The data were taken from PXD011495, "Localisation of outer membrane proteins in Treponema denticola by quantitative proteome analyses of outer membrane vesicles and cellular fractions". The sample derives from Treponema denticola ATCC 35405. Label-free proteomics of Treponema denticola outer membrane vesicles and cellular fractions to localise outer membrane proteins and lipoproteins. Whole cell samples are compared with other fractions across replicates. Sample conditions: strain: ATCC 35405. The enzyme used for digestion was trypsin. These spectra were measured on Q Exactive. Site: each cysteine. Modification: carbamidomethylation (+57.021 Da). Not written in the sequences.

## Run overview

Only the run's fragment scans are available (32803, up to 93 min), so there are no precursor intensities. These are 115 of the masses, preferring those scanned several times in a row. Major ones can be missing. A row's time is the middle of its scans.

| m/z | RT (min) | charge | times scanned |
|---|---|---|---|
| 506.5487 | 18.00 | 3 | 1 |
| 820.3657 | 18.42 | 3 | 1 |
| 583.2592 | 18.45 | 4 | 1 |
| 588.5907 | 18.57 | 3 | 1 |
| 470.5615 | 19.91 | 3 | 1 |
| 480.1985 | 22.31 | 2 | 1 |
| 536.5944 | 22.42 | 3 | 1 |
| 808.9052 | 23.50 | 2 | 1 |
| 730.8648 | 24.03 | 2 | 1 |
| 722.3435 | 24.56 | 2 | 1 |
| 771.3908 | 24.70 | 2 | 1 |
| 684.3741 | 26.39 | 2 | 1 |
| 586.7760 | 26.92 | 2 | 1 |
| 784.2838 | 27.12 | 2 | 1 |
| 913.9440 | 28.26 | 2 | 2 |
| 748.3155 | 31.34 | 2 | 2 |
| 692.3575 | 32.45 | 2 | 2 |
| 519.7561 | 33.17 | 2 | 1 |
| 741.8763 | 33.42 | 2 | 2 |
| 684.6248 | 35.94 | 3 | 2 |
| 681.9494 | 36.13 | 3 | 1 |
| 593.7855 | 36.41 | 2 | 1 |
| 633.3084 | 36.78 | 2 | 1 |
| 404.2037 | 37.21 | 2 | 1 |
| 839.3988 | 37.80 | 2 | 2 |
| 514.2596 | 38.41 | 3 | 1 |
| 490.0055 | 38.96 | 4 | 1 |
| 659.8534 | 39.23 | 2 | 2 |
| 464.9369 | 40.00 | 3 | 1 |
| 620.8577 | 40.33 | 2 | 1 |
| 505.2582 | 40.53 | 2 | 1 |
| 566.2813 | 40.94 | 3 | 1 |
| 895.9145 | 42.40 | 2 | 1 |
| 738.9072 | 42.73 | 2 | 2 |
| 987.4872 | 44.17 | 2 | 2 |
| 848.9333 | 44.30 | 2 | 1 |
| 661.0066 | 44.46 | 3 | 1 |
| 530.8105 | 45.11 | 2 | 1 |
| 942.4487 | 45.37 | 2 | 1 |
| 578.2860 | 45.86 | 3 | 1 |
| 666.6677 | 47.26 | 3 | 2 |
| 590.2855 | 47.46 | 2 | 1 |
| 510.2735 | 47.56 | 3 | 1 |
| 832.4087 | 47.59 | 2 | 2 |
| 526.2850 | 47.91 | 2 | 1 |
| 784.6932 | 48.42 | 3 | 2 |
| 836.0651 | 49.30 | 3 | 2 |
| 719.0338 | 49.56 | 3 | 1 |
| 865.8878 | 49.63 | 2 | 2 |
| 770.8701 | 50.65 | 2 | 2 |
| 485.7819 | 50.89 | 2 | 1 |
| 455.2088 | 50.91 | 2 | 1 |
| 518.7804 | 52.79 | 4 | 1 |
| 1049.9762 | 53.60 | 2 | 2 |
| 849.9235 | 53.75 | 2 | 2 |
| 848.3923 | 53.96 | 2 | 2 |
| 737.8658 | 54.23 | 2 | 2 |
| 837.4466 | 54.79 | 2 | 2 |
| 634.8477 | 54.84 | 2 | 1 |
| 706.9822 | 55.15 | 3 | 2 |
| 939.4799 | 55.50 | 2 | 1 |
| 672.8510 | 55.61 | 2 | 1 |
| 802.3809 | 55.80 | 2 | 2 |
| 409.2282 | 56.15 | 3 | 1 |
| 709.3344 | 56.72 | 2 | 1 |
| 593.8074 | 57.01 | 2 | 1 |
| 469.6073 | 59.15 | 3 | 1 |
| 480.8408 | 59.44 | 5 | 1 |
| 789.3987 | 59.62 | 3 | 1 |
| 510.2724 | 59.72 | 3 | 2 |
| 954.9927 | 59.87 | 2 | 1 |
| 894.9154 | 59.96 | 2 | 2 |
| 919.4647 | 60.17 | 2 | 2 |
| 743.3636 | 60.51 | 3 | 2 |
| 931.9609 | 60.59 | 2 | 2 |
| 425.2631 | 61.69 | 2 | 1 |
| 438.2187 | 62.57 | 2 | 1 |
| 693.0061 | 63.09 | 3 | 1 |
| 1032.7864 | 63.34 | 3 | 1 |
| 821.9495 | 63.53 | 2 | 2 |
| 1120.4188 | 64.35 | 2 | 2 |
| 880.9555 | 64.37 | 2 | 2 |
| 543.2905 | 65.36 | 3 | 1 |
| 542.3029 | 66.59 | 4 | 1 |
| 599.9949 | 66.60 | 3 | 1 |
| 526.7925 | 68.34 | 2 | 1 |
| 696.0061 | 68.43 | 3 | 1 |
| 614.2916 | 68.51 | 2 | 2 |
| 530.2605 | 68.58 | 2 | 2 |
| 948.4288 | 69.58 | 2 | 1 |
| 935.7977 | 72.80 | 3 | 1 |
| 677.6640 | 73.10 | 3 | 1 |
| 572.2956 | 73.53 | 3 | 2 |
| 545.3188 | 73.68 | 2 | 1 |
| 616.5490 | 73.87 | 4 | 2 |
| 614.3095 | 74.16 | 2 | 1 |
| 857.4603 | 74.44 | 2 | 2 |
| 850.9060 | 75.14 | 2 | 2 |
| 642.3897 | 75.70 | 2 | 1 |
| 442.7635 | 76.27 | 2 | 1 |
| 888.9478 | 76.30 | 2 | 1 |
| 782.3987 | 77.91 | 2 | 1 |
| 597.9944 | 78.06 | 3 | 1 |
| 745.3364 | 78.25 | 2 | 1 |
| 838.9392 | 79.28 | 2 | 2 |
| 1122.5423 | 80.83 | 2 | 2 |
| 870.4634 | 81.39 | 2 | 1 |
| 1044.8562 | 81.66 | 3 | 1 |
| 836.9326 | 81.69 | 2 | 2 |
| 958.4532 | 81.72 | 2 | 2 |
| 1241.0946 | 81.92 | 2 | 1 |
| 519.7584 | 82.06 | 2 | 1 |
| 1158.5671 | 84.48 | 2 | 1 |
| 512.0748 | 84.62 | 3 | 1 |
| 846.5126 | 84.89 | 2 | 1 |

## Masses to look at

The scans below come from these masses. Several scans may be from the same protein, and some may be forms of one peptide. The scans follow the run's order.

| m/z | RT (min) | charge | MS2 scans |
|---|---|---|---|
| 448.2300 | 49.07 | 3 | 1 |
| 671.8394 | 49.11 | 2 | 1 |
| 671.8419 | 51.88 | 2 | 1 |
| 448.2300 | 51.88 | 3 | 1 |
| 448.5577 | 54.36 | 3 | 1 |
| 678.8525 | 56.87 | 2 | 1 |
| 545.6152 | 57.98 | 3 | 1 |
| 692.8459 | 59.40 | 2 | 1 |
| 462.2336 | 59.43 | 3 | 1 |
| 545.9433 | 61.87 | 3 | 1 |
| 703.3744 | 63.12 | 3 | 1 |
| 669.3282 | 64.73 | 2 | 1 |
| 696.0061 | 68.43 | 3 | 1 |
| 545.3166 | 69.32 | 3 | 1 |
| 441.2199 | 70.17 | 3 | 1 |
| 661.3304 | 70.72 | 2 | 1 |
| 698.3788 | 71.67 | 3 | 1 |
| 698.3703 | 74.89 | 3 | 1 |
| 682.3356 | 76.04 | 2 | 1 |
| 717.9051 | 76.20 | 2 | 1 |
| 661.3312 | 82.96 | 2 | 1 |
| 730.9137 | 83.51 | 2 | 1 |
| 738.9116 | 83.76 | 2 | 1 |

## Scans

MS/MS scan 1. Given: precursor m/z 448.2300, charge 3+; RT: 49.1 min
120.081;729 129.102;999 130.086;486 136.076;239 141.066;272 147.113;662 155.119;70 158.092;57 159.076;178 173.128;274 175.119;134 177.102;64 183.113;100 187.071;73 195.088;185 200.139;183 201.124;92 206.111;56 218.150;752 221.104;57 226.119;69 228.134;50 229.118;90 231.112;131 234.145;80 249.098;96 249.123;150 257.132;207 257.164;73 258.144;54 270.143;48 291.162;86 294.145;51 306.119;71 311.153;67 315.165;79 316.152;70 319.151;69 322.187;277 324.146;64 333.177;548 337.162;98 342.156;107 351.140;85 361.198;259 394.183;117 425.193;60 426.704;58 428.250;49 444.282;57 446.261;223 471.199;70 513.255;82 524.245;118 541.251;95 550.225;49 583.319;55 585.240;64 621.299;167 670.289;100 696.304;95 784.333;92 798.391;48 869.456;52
Interpreted peaks:
y1 +K	147.11
y2 +A	218.15
y3 +D	333.18
y4 +L	446.26
b3 +AQH	337.16
b4 +G	394.18
b5 +F	541.25
b6 +E	670.29
b7 +N	784.33
y1-H2O	129.10
y1-NH3	130.09
y2-H2O	200.14
y2-NH3	201.12
y3-H2O	315.17
y3-NH3	316.15
y4-H2O	428.25
b3-H2O	319.15
a5	513.26
int. DA-CO	159.08
int. DA	187.07
int. HG	195.09
int. NL	228.13
int. LD	229.12
int. HGF	342.16
int. HGFE	471.20
immonium F	120.08
Call: AQHGFENLLDAK
Estimated confidence: confident, 99%
Alternative assignments: none in contention
Protein: Major outer sheath protein (TDE_0405, F7IWF6)

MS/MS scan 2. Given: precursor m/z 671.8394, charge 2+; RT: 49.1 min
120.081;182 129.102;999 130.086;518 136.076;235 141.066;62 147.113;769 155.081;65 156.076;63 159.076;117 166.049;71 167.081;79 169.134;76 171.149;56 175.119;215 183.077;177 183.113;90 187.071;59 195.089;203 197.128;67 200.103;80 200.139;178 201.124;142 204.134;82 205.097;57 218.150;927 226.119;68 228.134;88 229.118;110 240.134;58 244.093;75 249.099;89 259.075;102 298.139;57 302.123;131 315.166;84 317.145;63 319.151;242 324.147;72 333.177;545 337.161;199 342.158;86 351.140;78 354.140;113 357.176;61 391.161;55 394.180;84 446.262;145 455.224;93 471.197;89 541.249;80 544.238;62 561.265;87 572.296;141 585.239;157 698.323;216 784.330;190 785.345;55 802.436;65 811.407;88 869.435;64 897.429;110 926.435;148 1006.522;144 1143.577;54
Same neutral mass as scan 1, in a different charge state and at about the same time. Recurring here: scan 1's b3, b4, b5, b7, y1, y2, y3 and y4.
Interpreted peaks:
y1 +K	147.11
y2 +A	218.15
y3 +D	333.18
y4 +L	446.26
y7 +ENL	802.44
y9 +GF	1006.52
y10 +H	1143.58
y10 2+	572.30
b2 +AQ	200.10
b3 +H	337.16
b4 +G	394.18
b5 +F	541.25
b7 +EN	784.33
b8 +L	897.43
y1-H2O	129.10
y1-NH3	130.09
y2-H2O	200.14
y2-NH3	201.12
y3-H2O	315.17
b2-NH3	183.08
b3-H2O	319.15
int. DA-CO	159.08
int. DA	187.07
int. HG	195.09
int. GF	205.10
int. NL	228.13
int. LD	229.12
int. EN	244.09
int. HGF	342.16
int. ENL	357.18
int. FEN	391.16
int. HGFE	471.20
immonium F	120.08
Call: AQHGFENLLDAK
Estimated confidence: confident, 99%
Alternative assignments: none in contention
Protein: Major outer sheath protein (TDE_0405, F7IWF6)

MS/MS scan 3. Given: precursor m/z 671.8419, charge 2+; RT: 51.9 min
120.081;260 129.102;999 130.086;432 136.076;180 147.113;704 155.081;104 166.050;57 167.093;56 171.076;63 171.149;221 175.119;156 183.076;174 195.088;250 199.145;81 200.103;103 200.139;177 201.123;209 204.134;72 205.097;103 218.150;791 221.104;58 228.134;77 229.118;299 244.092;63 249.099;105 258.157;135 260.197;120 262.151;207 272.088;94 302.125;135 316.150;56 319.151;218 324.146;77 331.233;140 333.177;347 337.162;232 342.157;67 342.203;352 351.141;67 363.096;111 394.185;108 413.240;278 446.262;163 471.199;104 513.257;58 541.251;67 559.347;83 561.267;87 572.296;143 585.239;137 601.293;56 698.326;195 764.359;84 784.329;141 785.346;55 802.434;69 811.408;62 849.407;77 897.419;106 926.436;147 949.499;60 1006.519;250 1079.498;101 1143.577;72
The same neutral mass as scan 1, in a different charge state, but 3 min later. Recurring here: that scan's b3, b4, b5, b7, y1, y2, y3 and y4.
Interpreted peaks:
y1 +K	147.11
y2 +A	218.15
y3 +D	333.18
y4 +L	446.26
y5 +L	559.35
y7 +EN	802.43
y8 +F	949.50
y9 +G	1006.52
y10 +H	1143.58
y10 2+	572.30
b2 +AQ	200.10
b3 +H	337.16
b4 +G	394.19
b5 +F	541.25
b7 +EN	784.33
b8 +L	897.42
y1-H2O	129.10
y1-NH3	130.09
y2-H2O	200.14
y2-NH3	201.12
y3-NH3	316.15
b2-NH3	183.08
b3-H2O	319.15
a5	513.26
int. HG-CO	167.09
int. HG	195.09
int. GF	205.10
int. NL	228.13
int. LD	229.12
int. EN	244.09
int. HGF	342.16
int. LLD	342.20
int. LLDA	413.24
int. HGFE	471.20
immonium F	120.08
Call: AQHGFENLLDAK
Estimated confidence: confident, 99%
Alternative assignments: none in contention
Protein: Major outer sheath protein (TDE_0405, F7IWF6)

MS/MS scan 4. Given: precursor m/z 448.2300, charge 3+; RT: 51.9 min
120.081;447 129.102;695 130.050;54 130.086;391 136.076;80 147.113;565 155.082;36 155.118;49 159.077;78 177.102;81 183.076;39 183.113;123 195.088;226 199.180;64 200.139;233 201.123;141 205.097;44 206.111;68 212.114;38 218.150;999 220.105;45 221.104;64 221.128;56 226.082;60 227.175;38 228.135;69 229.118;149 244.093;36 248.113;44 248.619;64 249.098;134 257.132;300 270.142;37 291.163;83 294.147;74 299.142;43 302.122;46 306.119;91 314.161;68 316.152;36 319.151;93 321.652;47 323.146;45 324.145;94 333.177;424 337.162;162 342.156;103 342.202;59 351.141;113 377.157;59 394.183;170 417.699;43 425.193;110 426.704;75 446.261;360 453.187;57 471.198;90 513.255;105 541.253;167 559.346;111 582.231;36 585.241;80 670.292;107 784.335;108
The same precursor as scan 1, but 3 min later. The peaks in common include that scan's b4, b5, b6, b7, y1, y2, y3 and y4.
Interpreted peaks:
y1 +K	147.11
y2 +A	218.15
y3 +D	333.18
y4 +L	446.26
y5 +L	559.35
b3 +AQH	337.16
b4 +G	394.18
b5 +F	541.25
b6 +E	670.29
b7 +N	784.34
y1-H2O	129.10
y1-NH3	130.09
y2-H2O	200.14
y2-NH3	201.12
y3-NH3	316.15
b2-NH3	183.08
b3-H2O	319.15
b4-NH3	377.16
a5	513.26
int. GF-CO	177.10
int. HG	195.09
int. LL-CO	199.18
int. GF	205.10
int. EN-H2O	226.08
int. LL	227.18
int. NL	228.14
int. LD	229.12
int. EN	244.09
int. QHG	323.15
int. HGF	342.16
int. LLD	342.20
int. HGFE	471.20
immonium F	120.08
Call: AQHGFENLLDAK
Estimated confidence: confident, 99%
Alternative assignments: none in contention
Protein: Major outer sheath protein (TDE_0405, F7IWF6)

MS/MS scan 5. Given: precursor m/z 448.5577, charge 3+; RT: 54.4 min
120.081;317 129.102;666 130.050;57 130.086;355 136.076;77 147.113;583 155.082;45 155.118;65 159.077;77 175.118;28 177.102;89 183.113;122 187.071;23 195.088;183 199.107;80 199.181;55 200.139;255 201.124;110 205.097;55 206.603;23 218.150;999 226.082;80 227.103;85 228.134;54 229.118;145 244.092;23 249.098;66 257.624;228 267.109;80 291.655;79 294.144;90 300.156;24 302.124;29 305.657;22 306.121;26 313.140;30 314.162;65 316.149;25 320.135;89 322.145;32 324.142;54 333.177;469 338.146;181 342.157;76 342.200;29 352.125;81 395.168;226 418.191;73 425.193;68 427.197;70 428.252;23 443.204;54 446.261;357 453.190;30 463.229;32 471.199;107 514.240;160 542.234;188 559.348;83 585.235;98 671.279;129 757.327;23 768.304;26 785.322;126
Compared with scan 3, the neutral mass is about 0.98 Da heavier. Recurring here: scan 3's y1, y2, y3, y4 and y5. Moved by the same mass: that scan's b3 to 338.15, b4 to 395.17, b5 to 542.23, b7 to 785.32.
Interpreted peaks:
y1 +K	147.11
y2 +A	218.15
y3 +D	333.18
y4 +L	446.26
y5 +L	559.35
b3 +AQ[Deamidated]H	338.15
b4 +G	395.17
b5 +F	542.23
b6 +E	671.28
b7 +N	785.32
y1-H2O	129.10
y1-NH3	130.09
y2-H2O	200.14
y2-NH3	201.12
y3-NH3	316.15
y4-H2O	428.25
b3-H2O	320.14
a5	514.24
a7	757.33
int. DA-CO	159.08
int. GF-CO	177.10
int. DA	187.07
int. HG	195.09
int. GF	205.10
int. EN-H2O	226.08
int. NL	228.13
int. LD	229.12
int. EN	244.09
int. Q[Deamidated]H	267.11
int. LDA	300.16
int. HGF	342.16
int. LLD	342.20
int. Q[Deamidated]HGF	471.20
immonium F	120.08
Call: AQ[Deamidated]HGFENLLDAK
Estimated confidence: confident, 98%
Alternative assignments: none in contention
Protein: Major outer sheath protein (TDE_0405, F7IWF6)

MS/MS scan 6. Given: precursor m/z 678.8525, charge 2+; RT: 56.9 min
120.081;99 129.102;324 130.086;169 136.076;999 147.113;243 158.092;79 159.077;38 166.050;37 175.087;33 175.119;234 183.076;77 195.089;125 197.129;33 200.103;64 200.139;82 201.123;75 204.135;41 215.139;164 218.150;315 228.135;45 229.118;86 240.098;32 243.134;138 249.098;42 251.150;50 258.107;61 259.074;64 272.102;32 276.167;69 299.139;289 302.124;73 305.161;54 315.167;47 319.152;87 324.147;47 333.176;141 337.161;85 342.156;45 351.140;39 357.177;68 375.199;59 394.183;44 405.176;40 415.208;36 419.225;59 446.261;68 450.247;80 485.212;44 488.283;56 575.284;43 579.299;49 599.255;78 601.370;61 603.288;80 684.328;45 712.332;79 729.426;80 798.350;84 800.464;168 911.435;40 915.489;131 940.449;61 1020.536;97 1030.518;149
Against scan 3, this peptide measures about 14.02 Da heavier. Shared peaks include scan 3's b2, b3, b4, y1, y2, y3 and y4. Moved by the same mass, divided by the ion's charge: that scan's b7 to 798.35, b8 to 911.44, y9 to 1020.54, y10 2+ to 579.30.
Interpreted peaks:
y1 +K	147.11
y2 +A	218.15
y3 +D	333.18
y4 +L	446.26
y9	1020.54
y10 2+ +H	579.30
b2 +AQ	200.10
b3 +H	337.16
b4 +G	394.18
b7 +FE[Methyl]N	798.35
b8 +L	911.44
y1-H2O	129.10
y1-NH3	130.09
y2-H2O	200.14
y2-NH3	201.12
y3-H2O	315.17
b2-NH3	183.08
b3-H2O	319.15
int. HGF	342.16
int. FE[Methyl]N	405.18
int. HGFE[Methyl]	485.21
immonium F	120.08
Call: AQHGFE[Methyl]NLLDAK
Estimated confidence: probable, 85%
Alternative assignments: none in contention
Protein: Major outer sheath protein (TDE_0405, F7IWF6)

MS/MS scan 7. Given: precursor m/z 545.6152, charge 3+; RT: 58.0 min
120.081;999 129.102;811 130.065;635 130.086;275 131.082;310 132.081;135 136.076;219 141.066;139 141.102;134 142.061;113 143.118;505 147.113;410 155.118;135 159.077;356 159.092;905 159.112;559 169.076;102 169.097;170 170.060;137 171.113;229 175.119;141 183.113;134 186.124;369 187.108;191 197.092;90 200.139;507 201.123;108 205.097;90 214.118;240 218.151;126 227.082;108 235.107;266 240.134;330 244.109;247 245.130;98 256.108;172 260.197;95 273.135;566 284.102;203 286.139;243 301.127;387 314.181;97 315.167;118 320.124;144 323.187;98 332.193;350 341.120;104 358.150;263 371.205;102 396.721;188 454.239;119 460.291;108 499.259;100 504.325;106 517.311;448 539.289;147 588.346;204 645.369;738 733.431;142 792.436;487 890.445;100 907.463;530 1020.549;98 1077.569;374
Interpreted peaks:
y1 +K	147.11
y2 +A	218.15
y3 +N	332.19
y4 +K	460.29
y5 +G	517.31
y6 +A	588.35
y7 +G	645.37
y7 2+	323.19
y8 +F	792.44
y8 2+	396.72
y9 +D	907.46
y9 2+	454.24
y10 +I	1020.55
y11 +G	1077.57
y11 2+	539.29
b2 +AS	159.08
y1-H2O	129.10
y1-NH3	130.09
y2-H2O	200.14
y2-NH3	201.12
y3-H2O	314.18
y3-NH3	315.17
y9-NH3	890.45
b2-H2O	141.07
b3-H2O	240.13
a2	131.08
int. GI-CO	143.12
int. SV-CO	159.11
int. SV-H2O	169.10
int. GI	171.11
int. GK	186.12
int. SV	187.11
int. FG	205.10
int. VN	214.12
int. WG	244.11
int. GID	286.14
int. DFG	320.12
int. NWG	358.15
int. AGKN	371.21
immonium F	120.08
immonium W	159.09
Call: ASVNWGIDFGAGKNAK
Estimated confidence: confident, 99%
Alternative assignments: none in contention
Protein: Major outer sheath protein (TDE_0405, F7IWF6)

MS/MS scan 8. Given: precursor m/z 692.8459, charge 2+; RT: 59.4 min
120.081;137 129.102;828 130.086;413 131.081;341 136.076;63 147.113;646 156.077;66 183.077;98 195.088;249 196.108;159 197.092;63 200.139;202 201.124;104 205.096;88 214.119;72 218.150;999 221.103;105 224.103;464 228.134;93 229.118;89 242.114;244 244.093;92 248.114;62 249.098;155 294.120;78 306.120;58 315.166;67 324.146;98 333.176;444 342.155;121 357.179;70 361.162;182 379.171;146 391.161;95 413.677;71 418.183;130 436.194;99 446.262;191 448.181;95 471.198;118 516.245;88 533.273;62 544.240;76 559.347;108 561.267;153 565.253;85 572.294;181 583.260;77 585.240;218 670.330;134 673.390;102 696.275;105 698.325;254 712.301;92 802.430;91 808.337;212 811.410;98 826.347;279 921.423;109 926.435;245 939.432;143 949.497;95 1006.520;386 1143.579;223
Against scan 3, this peptide measures about 42.01 Da heavier. Recurring here: scan 3's y3, y4, y5, y7, y8, y9, y10 and y10 2+. Shifted by that mass: that scan's b2 to 242.11, b3 to 379.17, b4 to 436.19, b5 to 583.26, b7 to 826.35.
Interpreted peaks:
y1 +K	147.11
y2 +A	218.15
y3 +D	333.18
y4 +L	446.26
y5 +L	559.35
y6 +N	673.39
y7 +E	802.43
y8 +F	949.50
y9 +G	1006.52
y10 +H	1143.58
y10 2+	572.29
b2 +[Acetyl]-AQ	242.11
b3 +H	379.17
b4 +G	436.19
b5 +F	583.26
b6 +E	712.30
b7 +N	826.35
b7 2+	413.68
b8 +L	939.43
y1-H2O	129.10
y1-NH3	130.09
y2-H2O	200.14
y2-NH3	201.12
y3-H2O	315.17
b2-H2O	224.10
b3-H2O	361.16
b4-H2O	418.18
b5-H2O	565.25
b7-H2O	808.34
b8-H2O	921.42
a2	214.12
int. HG	195.09
int. GF	205.10
int. NL	228.13
int. LD	229.12
int. EN	244.09
int. HGF	342.16
int. ENL	357.18
int. FEN	391.16
int. GFEN	448.18
int. HGFE	471.20
immonium F	120.08
Call: [Acetyl]-AQHGFENLLDAK
Estimated confidence: probable, 85%
Alternative assignments: none in contention
Protein: Major outer sheath protein (TDE_0405, F7IWF6)

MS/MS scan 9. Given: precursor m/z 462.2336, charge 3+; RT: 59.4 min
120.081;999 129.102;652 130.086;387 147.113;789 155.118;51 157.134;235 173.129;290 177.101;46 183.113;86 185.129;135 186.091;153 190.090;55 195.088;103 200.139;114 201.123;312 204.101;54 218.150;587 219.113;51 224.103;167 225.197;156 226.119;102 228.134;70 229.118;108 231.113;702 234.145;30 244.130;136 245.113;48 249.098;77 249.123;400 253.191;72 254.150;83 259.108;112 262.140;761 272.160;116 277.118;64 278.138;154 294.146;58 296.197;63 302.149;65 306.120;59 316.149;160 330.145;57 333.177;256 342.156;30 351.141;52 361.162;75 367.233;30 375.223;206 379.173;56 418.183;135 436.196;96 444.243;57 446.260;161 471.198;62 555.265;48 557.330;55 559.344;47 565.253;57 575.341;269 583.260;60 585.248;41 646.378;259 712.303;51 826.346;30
The same neutral mass as scan 8, at another charge and at about the same time. Shared peaks include that scan's b5, b6, b7, y1, y2, y3, y4 and y5.
Interpreted peaks:
y1 +K	147.11
y2 +A	218.15
y3 +D	333.18
y4 +L	446.26
y5 +L	559.34
b3 +[Acetyl]-AQH	379.17
b3 2+	190.09
b4 +G	436.20
b5 +F	583.26
b6 +E	712.30
b7 +N	826.35
y1-H2O	129.10
y1-NH3	130.09
y2-H2O	200.14
y2-NH3	201.12
y3-NH3	316.15
b2-H2O	224.10
b3-H2O	361.16
b4-H2O	418.18
b5-H2O	565.25
a5	555.27
int. HG	195.09
int. NL	228.13
int. LD	229.12
int. FE-CO	249.12
int. FE-H2O	259.11
int. FE	277.12
int. HGF	342.16
int. HGFE	471.20
immonium F	120.08
Call: [Acetyl]-AQHGFENLLDAK
Estimated confidence: probable, 85%
Alternative assignments: none in contention
Protein: Major outer sheath protein (TDE_0405, F7IWF6)

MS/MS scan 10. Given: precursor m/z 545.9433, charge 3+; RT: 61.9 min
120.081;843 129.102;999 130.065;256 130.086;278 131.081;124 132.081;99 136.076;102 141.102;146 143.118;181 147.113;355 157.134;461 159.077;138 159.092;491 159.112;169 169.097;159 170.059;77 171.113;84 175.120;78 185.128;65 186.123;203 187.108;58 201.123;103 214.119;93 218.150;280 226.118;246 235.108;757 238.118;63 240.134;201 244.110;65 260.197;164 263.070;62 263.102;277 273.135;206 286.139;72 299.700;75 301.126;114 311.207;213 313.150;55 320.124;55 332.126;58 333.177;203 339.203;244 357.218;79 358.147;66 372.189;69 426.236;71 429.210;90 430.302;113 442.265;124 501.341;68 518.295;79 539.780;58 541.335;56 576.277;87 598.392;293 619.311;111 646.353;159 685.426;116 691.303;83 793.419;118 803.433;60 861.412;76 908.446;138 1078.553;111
Relative to scan 7, this peptide measures about 0.98 Da heavier. Recurring here: scan 7's b2, y1 and y2. Shifted by that mass: scan 7's y3 to 333.18, y5 to 518.30, y7 to 646.35, y8 to 793.42, y9 to 908.45.
Interpreted peaks:
y1 +K	147.11
y2 +A	218.15
y3 +N[Deamidated]	333.18
y5 +GK	518.30
y7 +GA	646.35
y8 +F	793.42
y9 +D	908.45
y11 +GI	1078.55
y11 2+	539.78
b2 +AS	159.08
b4 +VN	372.19
y1-H2O	129.10
y1-NH3	130.09
y2-NH3	201.12
b3-H2O	240.13
a2	131.08
int. GID	286.14
int. DFG	320.12
immonium F	120.08
immonium W	159.09
Call: ASVNWGIDFGAGKN[Deamidated]AK
Estimated confidence: confident, 99%
Alternative assignments: none in contention
Protein: Major outer sheath protein (TDE_0405, F7IWF6)

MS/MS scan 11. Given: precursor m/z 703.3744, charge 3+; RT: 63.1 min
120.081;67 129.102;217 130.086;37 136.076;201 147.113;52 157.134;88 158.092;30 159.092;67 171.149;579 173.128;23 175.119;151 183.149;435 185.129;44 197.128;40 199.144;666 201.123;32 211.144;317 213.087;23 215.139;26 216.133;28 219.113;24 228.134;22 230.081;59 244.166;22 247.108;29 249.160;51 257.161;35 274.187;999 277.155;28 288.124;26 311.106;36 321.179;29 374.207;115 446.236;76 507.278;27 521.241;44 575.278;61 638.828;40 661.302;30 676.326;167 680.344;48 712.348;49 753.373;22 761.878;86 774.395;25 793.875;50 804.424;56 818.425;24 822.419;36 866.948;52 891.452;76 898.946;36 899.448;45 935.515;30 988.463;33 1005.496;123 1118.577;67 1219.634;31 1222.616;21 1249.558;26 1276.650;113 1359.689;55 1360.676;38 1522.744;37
Interpreted peaks:
y1 +R	175.12
y2 +V	274.19
y4 +GD	446.24
y5 +E	575.28
y6 +T	676.33
y7 +K	804.42
y8 +S	891.45
y9 +N	1005.50
y10 +L	1118.58
y11 +T	1219.63
y12 +G	1276.65
y12 2+	638.83
y13 2+ +M[Oxidation]	712.35
y14 2+ +Y	793.88
y16 2+ +PL	898.95
b2 +VV	199.14
y1-NH3	158.09
y2-NH3	257.16
y9-NH3	988.46
y13-CH4SO	1359.69
y13-CH4SO 2+	680.34
y14-CH4SO	1522.74
y14-CH4SO 2+	761.88
y16-CH4SO 2+	866.95
a2	171.15
int. IP-CO	183.15
int. TL-H2O	197.13
int. IP	211.14
int. TL	215.14
int. SK	216.13
int. LN	228.13
int. LY-CO	249.16
int. LY	277.16
int. YM[Oxidation]	311.11
int. PLY	374.21
int. PLYM[Oxidation]	521.24
immonium Y	136.08
y16 2+ M+1	899.45
Call: VVIPLYM[Oxidation]GTLNSKTEGDVR
Estimated confidence: confident, 99%
Alternative assignments: none in contention
Protein: Major outer sheath protein (TDE_0405, F7IWF6)

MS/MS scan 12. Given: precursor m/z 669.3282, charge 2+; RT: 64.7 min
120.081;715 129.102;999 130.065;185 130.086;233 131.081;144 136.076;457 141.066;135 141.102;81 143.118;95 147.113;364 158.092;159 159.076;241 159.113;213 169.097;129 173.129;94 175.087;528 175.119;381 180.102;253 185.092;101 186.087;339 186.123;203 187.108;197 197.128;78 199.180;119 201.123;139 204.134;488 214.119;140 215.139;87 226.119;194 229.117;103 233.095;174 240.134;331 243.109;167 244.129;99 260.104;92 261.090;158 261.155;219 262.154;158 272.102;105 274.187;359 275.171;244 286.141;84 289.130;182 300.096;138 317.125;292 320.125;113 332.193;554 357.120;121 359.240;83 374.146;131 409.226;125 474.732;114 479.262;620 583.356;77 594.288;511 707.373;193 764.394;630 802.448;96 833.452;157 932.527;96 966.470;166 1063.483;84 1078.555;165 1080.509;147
Interpreted peaks:
y1 +K	147.11
y2 +G	204.13
y3 +A	275.17
y4 +G	332.19
y5 +F	479.26
y6 +D	594.29
y7 +I	707.37
y8 +G	764.39
y9 +W[Oxidation]	966.47
y10 +N	1080.51
b2 +AS	159.08
b10	1063.48
y1-H2O	129.10
y1-NH3	130.09
y2-H2O	186.12
y2-NH3	187.11
y9-H2O 2+	474.73
b2-H2O	141.07
b3-H2O	240.13
a2	131.08
int. GAG	186.09
int. ID-CO	201.12
int. VN	214.12
int. ID	229.12
int. W[Oxidation]G	260.10
int. GID	286.14
int. NW[Oxidation]-CO	289.13
int. NW[Oxidation]	317.13
int. DFG	320.13
int. NW[Oxidation]G	374.15
immonium F	120.08
Call: ASVNW[Oxidation]GIDFGAGK
Estimated confidence: probable, 90%
Alternative assignments: none in contention
Protein: Major outer sheath protein (TDE_0405, F7IWF6)

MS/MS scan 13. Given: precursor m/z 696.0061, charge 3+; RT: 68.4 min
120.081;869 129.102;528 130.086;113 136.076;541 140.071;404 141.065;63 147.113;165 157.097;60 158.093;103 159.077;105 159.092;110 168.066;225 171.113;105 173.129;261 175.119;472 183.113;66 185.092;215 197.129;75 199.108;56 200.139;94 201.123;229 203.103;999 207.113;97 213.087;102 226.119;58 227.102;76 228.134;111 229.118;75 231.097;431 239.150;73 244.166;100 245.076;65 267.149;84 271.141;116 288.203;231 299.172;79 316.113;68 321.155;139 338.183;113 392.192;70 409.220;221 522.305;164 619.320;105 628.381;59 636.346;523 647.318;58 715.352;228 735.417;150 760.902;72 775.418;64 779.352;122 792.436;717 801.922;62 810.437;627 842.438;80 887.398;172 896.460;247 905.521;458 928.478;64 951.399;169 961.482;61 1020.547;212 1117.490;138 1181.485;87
Interpreted peaks:
y1 +R	175.12
y2 +Y	338.18
y3 +A	409.22
y4 +L	522.31
y5 +N	636.35
y6 +V	735.42
y7 +G	792.44
y8 +L	905.52
y9 +D	1020.55
y14 2+	842.44
b2 +TE	231.10
b10	1181.49
y1-NH3	158.09
y2-NH3	321.16
y3-NH3	392.19
y5-NH3	619.32
y7-NH3	775.42
y14-CH4SO 2+	810.44
b2-H2O	213.09
b10-CH4SO	1117.49
a2	203.10
int. GV-CO	129.10
int. GV	157.10
int. LG	171.11
int. NL-CO	200.14
int. DL-CO	201.12
int. NL	228.13
int. DL	229.12
int. GVN	271.14
int. NLA	299.17
immonium F	120.08
immonium Y	136.08
Call: TEGDVRM[Oxidation]NFDLGVNLAYR
Estimated confidence: confident, 99%
Alternative assignments: none in contention
Protein: Major outer sheath protein (TDE_0405, F7IWF6)

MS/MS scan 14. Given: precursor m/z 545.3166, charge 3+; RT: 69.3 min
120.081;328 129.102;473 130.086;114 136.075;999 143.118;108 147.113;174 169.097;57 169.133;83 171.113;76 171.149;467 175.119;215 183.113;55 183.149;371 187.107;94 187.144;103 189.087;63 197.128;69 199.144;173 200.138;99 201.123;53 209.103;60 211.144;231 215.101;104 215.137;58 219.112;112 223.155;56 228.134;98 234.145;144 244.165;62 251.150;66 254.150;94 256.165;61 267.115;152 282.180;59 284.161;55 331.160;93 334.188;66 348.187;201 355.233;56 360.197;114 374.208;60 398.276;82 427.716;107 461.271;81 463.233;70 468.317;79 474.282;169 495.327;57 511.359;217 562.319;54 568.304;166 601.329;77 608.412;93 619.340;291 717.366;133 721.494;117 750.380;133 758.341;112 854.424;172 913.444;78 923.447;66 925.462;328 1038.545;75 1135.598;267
Interpreted peaks:
y1 +K	147.11
y2 +S	234.15
y3 +N	348.19
y4 +L	461.27
y5 +T	562.32
y6 +G	619.34
y7 +M	750.38
y8 +Y	913.44
b2 +AK	200.14
b4 +VV	398.28
b5 +I	511.36
b6 +P	608.41
b7 +L	721.49
y1-H2O	129.10
y1-NH3	130.09
y3-NH3	331.16
y6-H2O	601.33
b2-NH3	183.11
b3-NH3	282.18
int. PLY	374.21
immonium Y	136.08
Call: AKVVIPLYMGTLNSK
Estimated confidence: confident, 99%
Alternative assignments: none in contention
Protein: Major outer sheath protein (TDE_0405, F7IWF6)

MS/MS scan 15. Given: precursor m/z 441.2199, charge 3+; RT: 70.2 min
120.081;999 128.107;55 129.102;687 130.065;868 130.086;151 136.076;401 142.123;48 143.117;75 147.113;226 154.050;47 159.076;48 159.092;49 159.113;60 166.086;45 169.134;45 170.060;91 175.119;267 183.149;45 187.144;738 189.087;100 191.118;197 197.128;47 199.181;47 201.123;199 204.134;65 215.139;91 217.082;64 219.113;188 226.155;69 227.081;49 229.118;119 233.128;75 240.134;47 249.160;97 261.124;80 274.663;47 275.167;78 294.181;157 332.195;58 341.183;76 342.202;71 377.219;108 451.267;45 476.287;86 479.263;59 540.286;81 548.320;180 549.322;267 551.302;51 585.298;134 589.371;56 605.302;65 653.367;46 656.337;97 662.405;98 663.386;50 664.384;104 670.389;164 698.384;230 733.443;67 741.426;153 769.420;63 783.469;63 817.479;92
Relative to scan 12, this peptide measures about 16.00 Da lighter. Shared peaks include that scan's b2, y1, y2, y4 and y5.
Interpreted peaks:
y1 +K	147.11
y2 +G	204.13
y4 +GA	332.20
y5 +F	479.26
y5 2+	240.13
b2 +AS	159.08
y1-H2O	129.10
y1-NH3	130.09
immonium F	120.08
immonium W	159.09
Call: ASVNWGIDFGAGK
Estimated confidence: probable, 90%
Alternative assignments: none in contention
Protein: Major outer sheath protein (TDE_0405, F7IWF6)

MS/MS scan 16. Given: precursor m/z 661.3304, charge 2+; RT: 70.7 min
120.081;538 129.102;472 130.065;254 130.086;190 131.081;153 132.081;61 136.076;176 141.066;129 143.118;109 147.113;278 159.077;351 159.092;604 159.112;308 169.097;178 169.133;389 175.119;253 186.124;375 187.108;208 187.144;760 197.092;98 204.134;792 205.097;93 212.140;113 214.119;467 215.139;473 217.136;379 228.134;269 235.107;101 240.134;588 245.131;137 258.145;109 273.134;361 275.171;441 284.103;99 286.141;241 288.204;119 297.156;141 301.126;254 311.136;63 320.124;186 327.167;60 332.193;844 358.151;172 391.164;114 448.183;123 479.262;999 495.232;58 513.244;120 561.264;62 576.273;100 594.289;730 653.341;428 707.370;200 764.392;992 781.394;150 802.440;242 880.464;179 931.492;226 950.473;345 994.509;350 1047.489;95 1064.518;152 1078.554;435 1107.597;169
Same neutral mass as scan 15, in a different charge state. Recurring here: that scan's b2, y1, y2, y4 and y5.
Interpreted peaks:
y1 +K	147.11
y2 +G	204.13
y3 +A	275.17
y4 +G	332.19
y5 +F	479.26
y6 +D	594.29
y7 +I	707.37
y8 +G	764.39
y9 +W	950.47
y10 +N	1064.52
b2 +AS	159.08
b3 +V	258.15
b10	1047.49
y1-H2O	129.10
y1-NH3	130.09
y2-H2O	186.12
y2-NH3	187.11
y6-H2O	576.27
b2-H2O	141.07
b3-H2O	240.13
a2	131.08
int. FG	205.10
int. VN	214.12
int. GID	286.14
int. DFG	320.12
int. NWG	358.15
int. DFGA	391.16
immonium F	120.08
immonium W	159.09
Call: ASVNWGIDFGAGK
Estimated confidence: confident, 99%
Alternative assignments: none in contention
Protein: Major outer sheath protein (TDE_0405, F7IWF6)

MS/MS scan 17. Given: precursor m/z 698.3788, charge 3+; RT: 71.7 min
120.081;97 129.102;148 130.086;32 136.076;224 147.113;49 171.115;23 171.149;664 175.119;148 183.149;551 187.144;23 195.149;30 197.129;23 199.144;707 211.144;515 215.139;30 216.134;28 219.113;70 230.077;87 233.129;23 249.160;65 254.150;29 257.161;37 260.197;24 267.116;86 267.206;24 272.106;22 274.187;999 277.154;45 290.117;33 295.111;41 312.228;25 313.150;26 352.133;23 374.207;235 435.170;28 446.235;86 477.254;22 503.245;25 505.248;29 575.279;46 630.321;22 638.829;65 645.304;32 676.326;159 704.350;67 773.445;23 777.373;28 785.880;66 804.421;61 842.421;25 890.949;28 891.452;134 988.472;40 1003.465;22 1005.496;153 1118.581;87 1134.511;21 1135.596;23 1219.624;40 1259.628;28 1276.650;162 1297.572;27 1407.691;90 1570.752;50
Interpreted peaks:
y1 +R	175.12
y2 +V	274.19
y4 +GD	446.24
y5 +E	575.28
y6 +T	676.33
y7 +K	804.42
y8 +S	891.45
y9 +N	1005.50
y10 +L	1118.58
y11 +T	1219.62
y12 +G	1276.65
y12 2+	638.83
y13 +M	1407.69
y13 2+	704.35
y14 +Y	1570.75
y14 2+	785.88
y15 2+ +L	842.42
y16 2+ +P	890.95
b2 +VV	199.14
b3 +I	312.23
y2-NH3	257.16
y9-NH3	988.47
y12-NH3	1259.63
y14-NH3 2+	777.37
a2	171.15
int. IP-CO	183.15
int. TL-CO	187.14
int. TL-H2O	197.13
int. IP	211.14
int. TL	215.14
int. SK	216.13
int. LY-CO	249.16
int. YM-CO	267.12
int. MGT-H2O	272.11
int. LY	277.15
int. MGT	290.12
int. YM	295.11
int. YMG	352.13
int. PLY	374.21
int. PLYM	505.25
immonium Y	136.08
Call: VVIPLYMGTLNSKTEGDVR as its M+1 isotope
Estimated confidence: confident, 99%
Alternative assignments: none in contention
Protein: Major outer sheath protein (TDE_0405, F7IWF6)

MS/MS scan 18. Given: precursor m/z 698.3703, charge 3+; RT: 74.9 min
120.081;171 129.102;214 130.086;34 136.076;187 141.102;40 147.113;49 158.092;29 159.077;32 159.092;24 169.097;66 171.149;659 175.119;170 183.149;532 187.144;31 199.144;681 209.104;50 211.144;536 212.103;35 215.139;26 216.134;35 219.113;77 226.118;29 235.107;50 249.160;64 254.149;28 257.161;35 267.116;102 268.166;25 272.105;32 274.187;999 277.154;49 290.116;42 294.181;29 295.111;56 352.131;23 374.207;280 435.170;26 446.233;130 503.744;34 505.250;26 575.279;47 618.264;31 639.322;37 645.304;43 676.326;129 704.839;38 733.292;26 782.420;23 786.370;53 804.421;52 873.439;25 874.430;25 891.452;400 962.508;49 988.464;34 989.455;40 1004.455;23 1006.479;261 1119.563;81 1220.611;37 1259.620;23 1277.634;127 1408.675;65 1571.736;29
Compared with scan 11, this peptide measures about 15.01 Da lighter. Recurring here: scan 11's b2, y1, y2, y4, y5, y6, y7 and y8. Shifted by that mass, divided by the ion's charge: that scan's y13 2+ to 704.84, y14 2+ to 786.37.
Interpreted peaks:
y1 +R	175.12
y2 +V	274.19
y4 +GD	446.23
y5 +E	575.28
y6 +T	676.33
y7 +K	804.42
y8 +S	891.45
y9 +N[Deamidated]	1006.48
y9 2+	503.74
y10 +L	1119.56
y11 +T	1220.61
y12 +G	1277.63
y12 2+	639.32
y13 +M	1408.68
y13 2+	704.84
y14 +Y	1571.74
y14 2+	786.37
b2 +VV	199.14
y1-NH3	158.09
y2-NH3	257.16
y8-H2O	873.44
y8-NH3	874.43
y9-H2O	988.46
y9-NH3	989.46
y12-H2O	1259.62
a2	171.15
int. GT	159.08
int. IP-CO	183.15
int. TL-CO	187.14
int. IP	211.14
int. TL	215.14
int. SK	216.13
int. LY-CO	249.16
int. YM-CO	267.12
int. MGT-H2O	272.11
int. LY	277.15
int. MGT	290.12
int. YM	295.11
int. YMG	352.13
int. PLY	374.21
int. PLYM	505.25
immonium Y	136.08
Call: VVIPLYMGTLN[Deamidated]SKTEGDVR
Estimated confidence: confident, 99%
Alternative assignments: none in contention
Protein: Major outer sheath protein (TDE_0405, F7IWF6)

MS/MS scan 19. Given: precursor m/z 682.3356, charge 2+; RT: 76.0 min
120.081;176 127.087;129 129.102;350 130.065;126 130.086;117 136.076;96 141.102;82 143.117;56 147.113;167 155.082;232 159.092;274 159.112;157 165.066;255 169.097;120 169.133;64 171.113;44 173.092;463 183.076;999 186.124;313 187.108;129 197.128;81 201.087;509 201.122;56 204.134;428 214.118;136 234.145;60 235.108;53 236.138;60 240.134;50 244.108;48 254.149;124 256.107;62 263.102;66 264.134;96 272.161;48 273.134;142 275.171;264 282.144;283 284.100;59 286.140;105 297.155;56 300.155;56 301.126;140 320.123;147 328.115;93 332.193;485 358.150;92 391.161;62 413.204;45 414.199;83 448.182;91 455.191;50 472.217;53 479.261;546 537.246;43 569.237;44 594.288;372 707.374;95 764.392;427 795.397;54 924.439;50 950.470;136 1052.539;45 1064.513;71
Relative to scan 16, the neutral mass is about 42.01 Da heavier. The peaks in common include scan 16's y3, y4, y5, y6, y7, y8, y9 and y10. Moved by the same mass: that scan's b2 to 201.09, b3 to 300.16.
Interpreted peaks:
y1 +K	147.11
y2 +G	204.13
y3 +A	275.17
y4 +G	332.19
y5 +F	479.26
y6 +D	594.29
y7 +I	707.37
y8 +G	764.39
y9 +W	950.47
y10 +N	1064.51
b2 +[Acetyl]-AS	201.09
b3 +V	300.16
b4 +N	414.20
y1-H2O	129.10
y1-NH3	130.09
y2-H2O	186.12
y2-NH3	187.11
b2-H2O	183.08
b3-H2O	282.14
a2	173.09
a3	272.16
int. GI-CO	143.12
int. GI	171.11
int. VN	214.12
int. DF-CO	235.11
int. WG	244.11
int. DF	263.10
int. GID	286.14
int. DFG	320.12
int. NWG	358.15
int. DFGA	391.16
int. WGID	472.22
immonium F	120.08
immonium W	159.09
Call: [Acetyl]-ASVNWGIDFGAGK
Estimated confidence: probable, 85%
Alternative assignments: none in contention
Protein: Major outer sheath protein (TDE_0405, F7IWF6)

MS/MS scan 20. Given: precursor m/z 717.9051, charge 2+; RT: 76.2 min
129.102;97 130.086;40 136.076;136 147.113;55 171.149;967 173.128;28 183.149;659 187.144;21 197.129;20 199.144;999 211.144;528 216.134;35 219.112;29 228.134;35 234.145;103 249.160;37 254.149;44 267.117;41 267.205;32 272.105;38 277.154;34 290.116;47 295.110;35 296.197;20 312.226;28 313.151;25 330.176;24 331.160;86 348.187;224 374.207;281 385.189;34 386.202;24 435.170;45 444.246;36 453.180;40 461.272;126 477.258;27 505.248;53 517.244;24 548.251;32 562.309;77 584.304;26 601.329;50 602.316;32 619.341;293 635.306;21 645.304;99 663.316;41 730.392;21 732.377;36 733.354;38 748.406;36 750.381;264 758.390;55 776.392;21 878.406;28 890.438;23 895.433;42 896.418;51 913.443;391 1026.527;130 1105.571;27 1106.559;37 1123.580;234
Relative to scan 14, this peptide measures about 199.13 Da lighter. Recurring here: that scan's y1, y2, y3, y4, y6, y7 and y8. Moved by the same mass: that scan's b4 to 199.14 (b2 here), b5 to 312.23 (b3 here).
Interpreted peaks:
y1 +K	147.11
y2 +S	234.15
y3 +N	348.19
y4 +L	461.27
y6 +GT	619.34
y7 +M	750.38
y8 +Y	913.44
y9 +L	1026.53
y10 +P	1123.58
b2 +VV	199.14
b3 +I	312.23
y1-H2O	129.10
y1-NH3	130.09
y2-H2O	216.13
y3-H2O	330.18
y3-NH3	331.16
y4-NH3	444.25
y6-H2O	601.33
y6-NH3	602.32
y7-H2O	732.38
y7-NH3	733.35
y8-H2O	895.43
y8-NH3	896.42
y10-H2O	1105.57
y10-NH3	1106.56
a2	171.15
int. IP-CO	183.15
int. IP	211.14
int. LN	228.13
int. LY-CO	249.16
int. YM-CO	267.12
int. MGT-H2O	272.11
int. LY	277.15
int. MGT	290.12
int. YM	295.11
int. PLY	374.21
int. GTLN	386.20
int. YMGT	453.18
int. PLYM	505.25
int. PLYMGT	663.32
immonium Y	136.08
Call: VVIPLYMGTLNSK
Estimated confidence: confident, 99%
Alternative assignments: none in contention
Protein: Major outer sheath protein (TDE_0405, F7IWF6)

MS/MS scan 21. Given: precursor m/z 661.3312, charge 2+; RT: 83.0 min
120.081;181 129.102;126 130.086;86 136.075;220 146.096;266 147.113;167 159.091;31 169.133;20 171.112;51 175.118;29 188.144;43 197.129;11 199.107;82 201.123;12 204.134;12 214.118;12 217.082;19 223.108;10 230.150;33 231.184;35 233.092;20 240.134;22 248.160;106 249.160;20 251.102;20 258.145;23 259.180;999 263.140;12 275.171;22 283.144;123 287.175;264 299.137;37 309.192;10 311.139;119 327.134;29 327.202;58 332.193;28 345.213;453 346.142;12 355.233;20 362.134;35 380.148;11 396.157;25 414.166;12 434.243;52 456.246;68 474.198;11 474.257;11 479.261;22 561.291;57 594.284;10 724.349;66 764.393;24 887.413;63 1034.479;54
The same precursor as scan 16, but 12 min later. The peaks in common include that scan's b3, y1, y2, y3, y4, y5, y6 and y8.
Interpreted peaks:
y1 +K	147.11
y2 +G	204.13
y3 +A	275.17
y4 +G	332.19
y5 +F	479.26
y6 +D	594.28
y8 +GI	764.39
b3 +ASV	258.15
y1-H2O	129.10
y1-NH3	130.09
b3-H2O	240.13
a3	230.15
immonium F	120.08
immonium W	159.09
Call: ASVNWGIDFGAGK
Estimated confidence: confident, 99%
Alternative assignments: none in contention
Protein: Major outer sheath protein (TDE_0405, F7IWF6)

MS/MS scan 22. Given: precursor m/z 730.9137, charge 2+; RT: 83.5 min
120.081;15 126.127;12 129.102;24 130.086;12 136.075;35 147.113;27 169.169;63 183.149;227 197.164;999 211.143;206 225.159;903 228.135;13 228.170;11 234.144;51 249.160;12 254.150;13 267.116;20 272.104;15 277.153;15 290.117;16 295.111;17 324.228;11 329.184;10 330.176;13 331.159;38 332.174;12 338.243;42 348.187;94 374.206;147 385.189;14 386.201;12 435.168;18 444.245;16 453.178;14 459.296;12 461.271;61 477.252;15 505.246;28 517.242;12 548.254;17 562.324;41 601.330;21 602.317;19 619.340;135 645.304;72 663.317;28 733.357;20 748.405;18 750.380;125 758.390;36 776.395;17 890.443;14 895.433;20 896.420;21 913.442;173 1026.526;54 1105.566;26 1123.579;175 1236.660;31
Against scan 20, the neutral mass is about 26.02 Da heavier. Shared peaks include scan 20's y2, y3, y4, y6, y7, y8, y9 and y10. Shifted by that mass: that scan's b2 to 225.16, b3 to 338.24.
Interpreted peaks:
y1 +K	147.11
y2 +S	234.14
y3 +N	348.19
y4 +L	461.27
y6 +GT	619.34
y7 +M	750.38
y8 +Y	913.44
y9 +L	1026.53
y10 +P	1123.58
y11 +I	1236.66
b2 +[Delta:H(2)C(2)]-VV	225.16
b3 +I	338.24
y1-H2O	129.10
y1-NH3	130.09
y3-H2O	330.18
y3-NH3	331.16
y4-NH3	444.25
y6-H2O	601.33
y6-NH3	602.32
y7-NH3	733.36
y8-H2O	895.43
y8-NH3	896.42
y10-H2O	1105.57
a2	197.16
int. IP-CO	183.15
int. IP	211.14
int. LN	228.14
int. LY-CO	249.16
int. YM-CO	267.12
int. MGT-H2O	272.10
int. LY	277.15
int. MGT	290.12
int. YM	295.11
int. IPL	324.23
int. TLN	329.18
int. PLY	374.21
int. GTLN	386.20
int. YMGT	453.18
int. PLYM	505.25
int. PLYMGT	663.32
immonium Y	136.08
Call: [Delta:H(2)C(2)]-VVIPLYMGTLNSK
Estimated confidence: probable, 85%
Alternative assignments: none in contention
Protein: Major outer sheath protein (TDE_0405, F7IWF6)

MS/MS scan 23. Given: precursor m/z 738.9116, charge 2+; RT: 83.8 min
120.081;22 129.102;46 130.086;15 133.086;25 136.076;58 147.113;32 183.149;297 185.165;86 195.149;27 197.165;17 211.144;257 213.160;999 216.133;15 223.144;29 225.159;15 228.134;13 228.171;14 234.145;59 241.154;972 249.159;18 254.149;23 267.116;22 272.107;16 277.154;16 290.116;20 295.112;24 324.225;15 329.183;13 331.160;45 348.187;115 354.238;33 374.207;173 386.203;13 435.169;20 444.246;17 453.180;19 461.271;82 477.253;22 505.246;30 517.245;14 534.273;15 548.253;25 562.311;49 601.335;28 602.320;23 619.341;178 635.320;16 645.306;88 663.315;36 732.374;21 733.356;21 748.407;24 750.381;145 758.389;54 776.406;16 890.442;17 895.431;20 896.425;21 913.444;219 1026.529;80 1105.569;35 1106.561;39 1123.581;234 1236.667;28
Relative to scan 20, this peptide measures about 42.01 Da heavier. Shared peaks include that scan's y2, y3, y4, y6, y7, y8, y9 and y10. Shifted by that mass: that scan's b2 to 241.15, b3 to 354.24.
Interpreted peaks:
y1 +K	147.11
y2 +S	234.15
y3 +N	348.19
y4 +L	461.27
y6 +GT	619.34
y7 +M	750.38
y8 +Y	913.44
y9 +L	1026.53
y10 +P	1123.58
y11 +I	1236.67
b2 +[Acetyl]-VV	241.15
b3 +I	354.24
y1-H2O	129.10
y1-NH3	130.09
y2-H2O	216.13
y3-NH3	331.16
y4-NH3	444.25
y6-H2O	601.34
y6-NH3	602.32
y7-H2O	732.37
y7-NH3	733.36
y8-H2O	895.43
y8-NH3	896.43
y10-H2O	1105.57
y10-NH3	1106.56
b2-H2O	223.14
a2	213.16
int. IP-CO	183.15
int. IP	211.14
int. LN	228.13
int. LY-CO	249.16
int. YM-CO	267.12
int. MGT-H2O	272.11
int. LY	277.15
int. MGT	290.12
int. YM	295.11
int. IPL	324.23
int. TLN	329.18
int. PLY	374.21
int. GTLN	386.20
int. YMGT	453.18
int. PLYM	505.25
int. PLYMGT	663.32
immonium Y	136.08
Call: [Acetyl]-VVIPLYMGTLNSK
Estimated confidence: probable, 85%
Alternative assignments: none in contention
Protein: Major outer sheath protein (TDE_0405, F7IWF6)

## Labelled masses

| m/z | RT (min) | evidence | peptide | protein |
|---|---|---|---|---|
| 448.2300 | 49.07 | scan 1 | AQHGFENLLDAK | Major outer sheath protein (F7IWF6) |
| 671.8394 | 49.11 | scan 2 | AQHGFENLLDAK | Major outer sheath protein (F7IWF6) |
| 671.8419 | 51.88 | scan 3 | AQHGFENLLDAK | Major outer sheath protein (F7IWF6) |
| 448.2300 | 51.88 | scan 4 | AQHGFENLLDAK | Major outer sheath protein (F7IWF6) |
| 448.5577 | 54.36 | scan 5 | AQ[Deamidated]HGFENLLDAK | Major outer sheath protein (F7IWF6) |
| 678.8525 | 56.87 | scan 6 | AQHGFE[Methyl]NLLDAK | Major outer sheath protein (F7IWF6) |
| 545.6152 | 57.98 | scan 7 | ASVNWGIDFGAGKNAK | Major outer sheath protein (F7IWF6) |
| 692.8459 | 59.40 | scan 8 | [Acetyl]-AQHGFENLLDAK | Major outer sheath protein (F7IWF6) |
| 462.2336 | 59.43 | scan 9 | [Acetyl]-AQHGFENLLDAK | Major outer sheath protein (F7IWF6) |
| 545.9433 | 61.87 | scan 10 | ASVNWGIDFGAGKN[Deamidated]AK | Major outer sheath protein (F7IWF6) |
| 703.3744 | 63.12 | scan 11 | VVIPLYM[Oxidation]GTLNSKTEGDVR | Major outer sheath protein (F7IWF6) |
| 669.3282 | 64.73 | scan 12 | ASVNW[Oxidation]GIDFGAGK | Major outer sheath protein (F7IWF6) |
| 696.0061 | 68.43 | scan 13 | TEGDVRM[Oxidation]NFDLGVNLAYR | Major outer sheath protein (F7IWF6) |
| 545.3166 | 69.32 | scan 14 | AKVVIPLYMGTLNSK | Major outer sheath protein (F7IWF6) |
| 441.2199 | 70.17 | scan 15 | ASVNWGIDFGAGK | Major outer sheath protein (F7IWF6) |
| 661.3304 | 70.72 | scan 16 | ASVNWGIDFGAGK | Major outer sheath protein (F7IWF6) |
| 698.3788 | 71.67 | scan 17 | VVIPLYMGTLNSKTEGDVR as its M+1 isotope | Major outer sheath protein (F7IWF6) |
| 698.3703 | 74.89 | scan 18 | VVIPLYMGTLN[Deamidated]SKTEGDVR | Major outer sheath protein (F7IWF6) |
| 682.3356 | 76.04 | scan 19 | [Acetyl]-ASVNWGIDFGAGK | Major outer sheath protein (F7IWF6) |
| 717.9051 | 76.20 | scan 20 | VVIPLYMGTLNSK | Major outer sheath protein (F7IWF6) |
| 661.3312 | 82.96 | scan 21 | ASVNWGIDFGAGK | Major outer sheath protein (F7IWF6) |
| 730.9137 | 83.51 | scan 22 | [Delta:H(2)C(2)]-VVIPLYMGTLNSK | Major outer sheath protein (F7IWF6) |
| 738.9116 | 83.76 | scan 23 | [Acetyl]-VVIPLYMGTLNSK | Major outer sheath protein (F7IWF6) |

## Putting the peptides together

- Scans 1, 2, 3, 4, 5, 6, 7, 8, 9, 10, 11, 12, 13, 14, 15, 16, 17, 18, 19, 20, 21, 22 and 23: 7 peptides of Major outer sheath protein (TDE_0405, F7IWF6). These scans cover residues 30-88 of its 543 residues.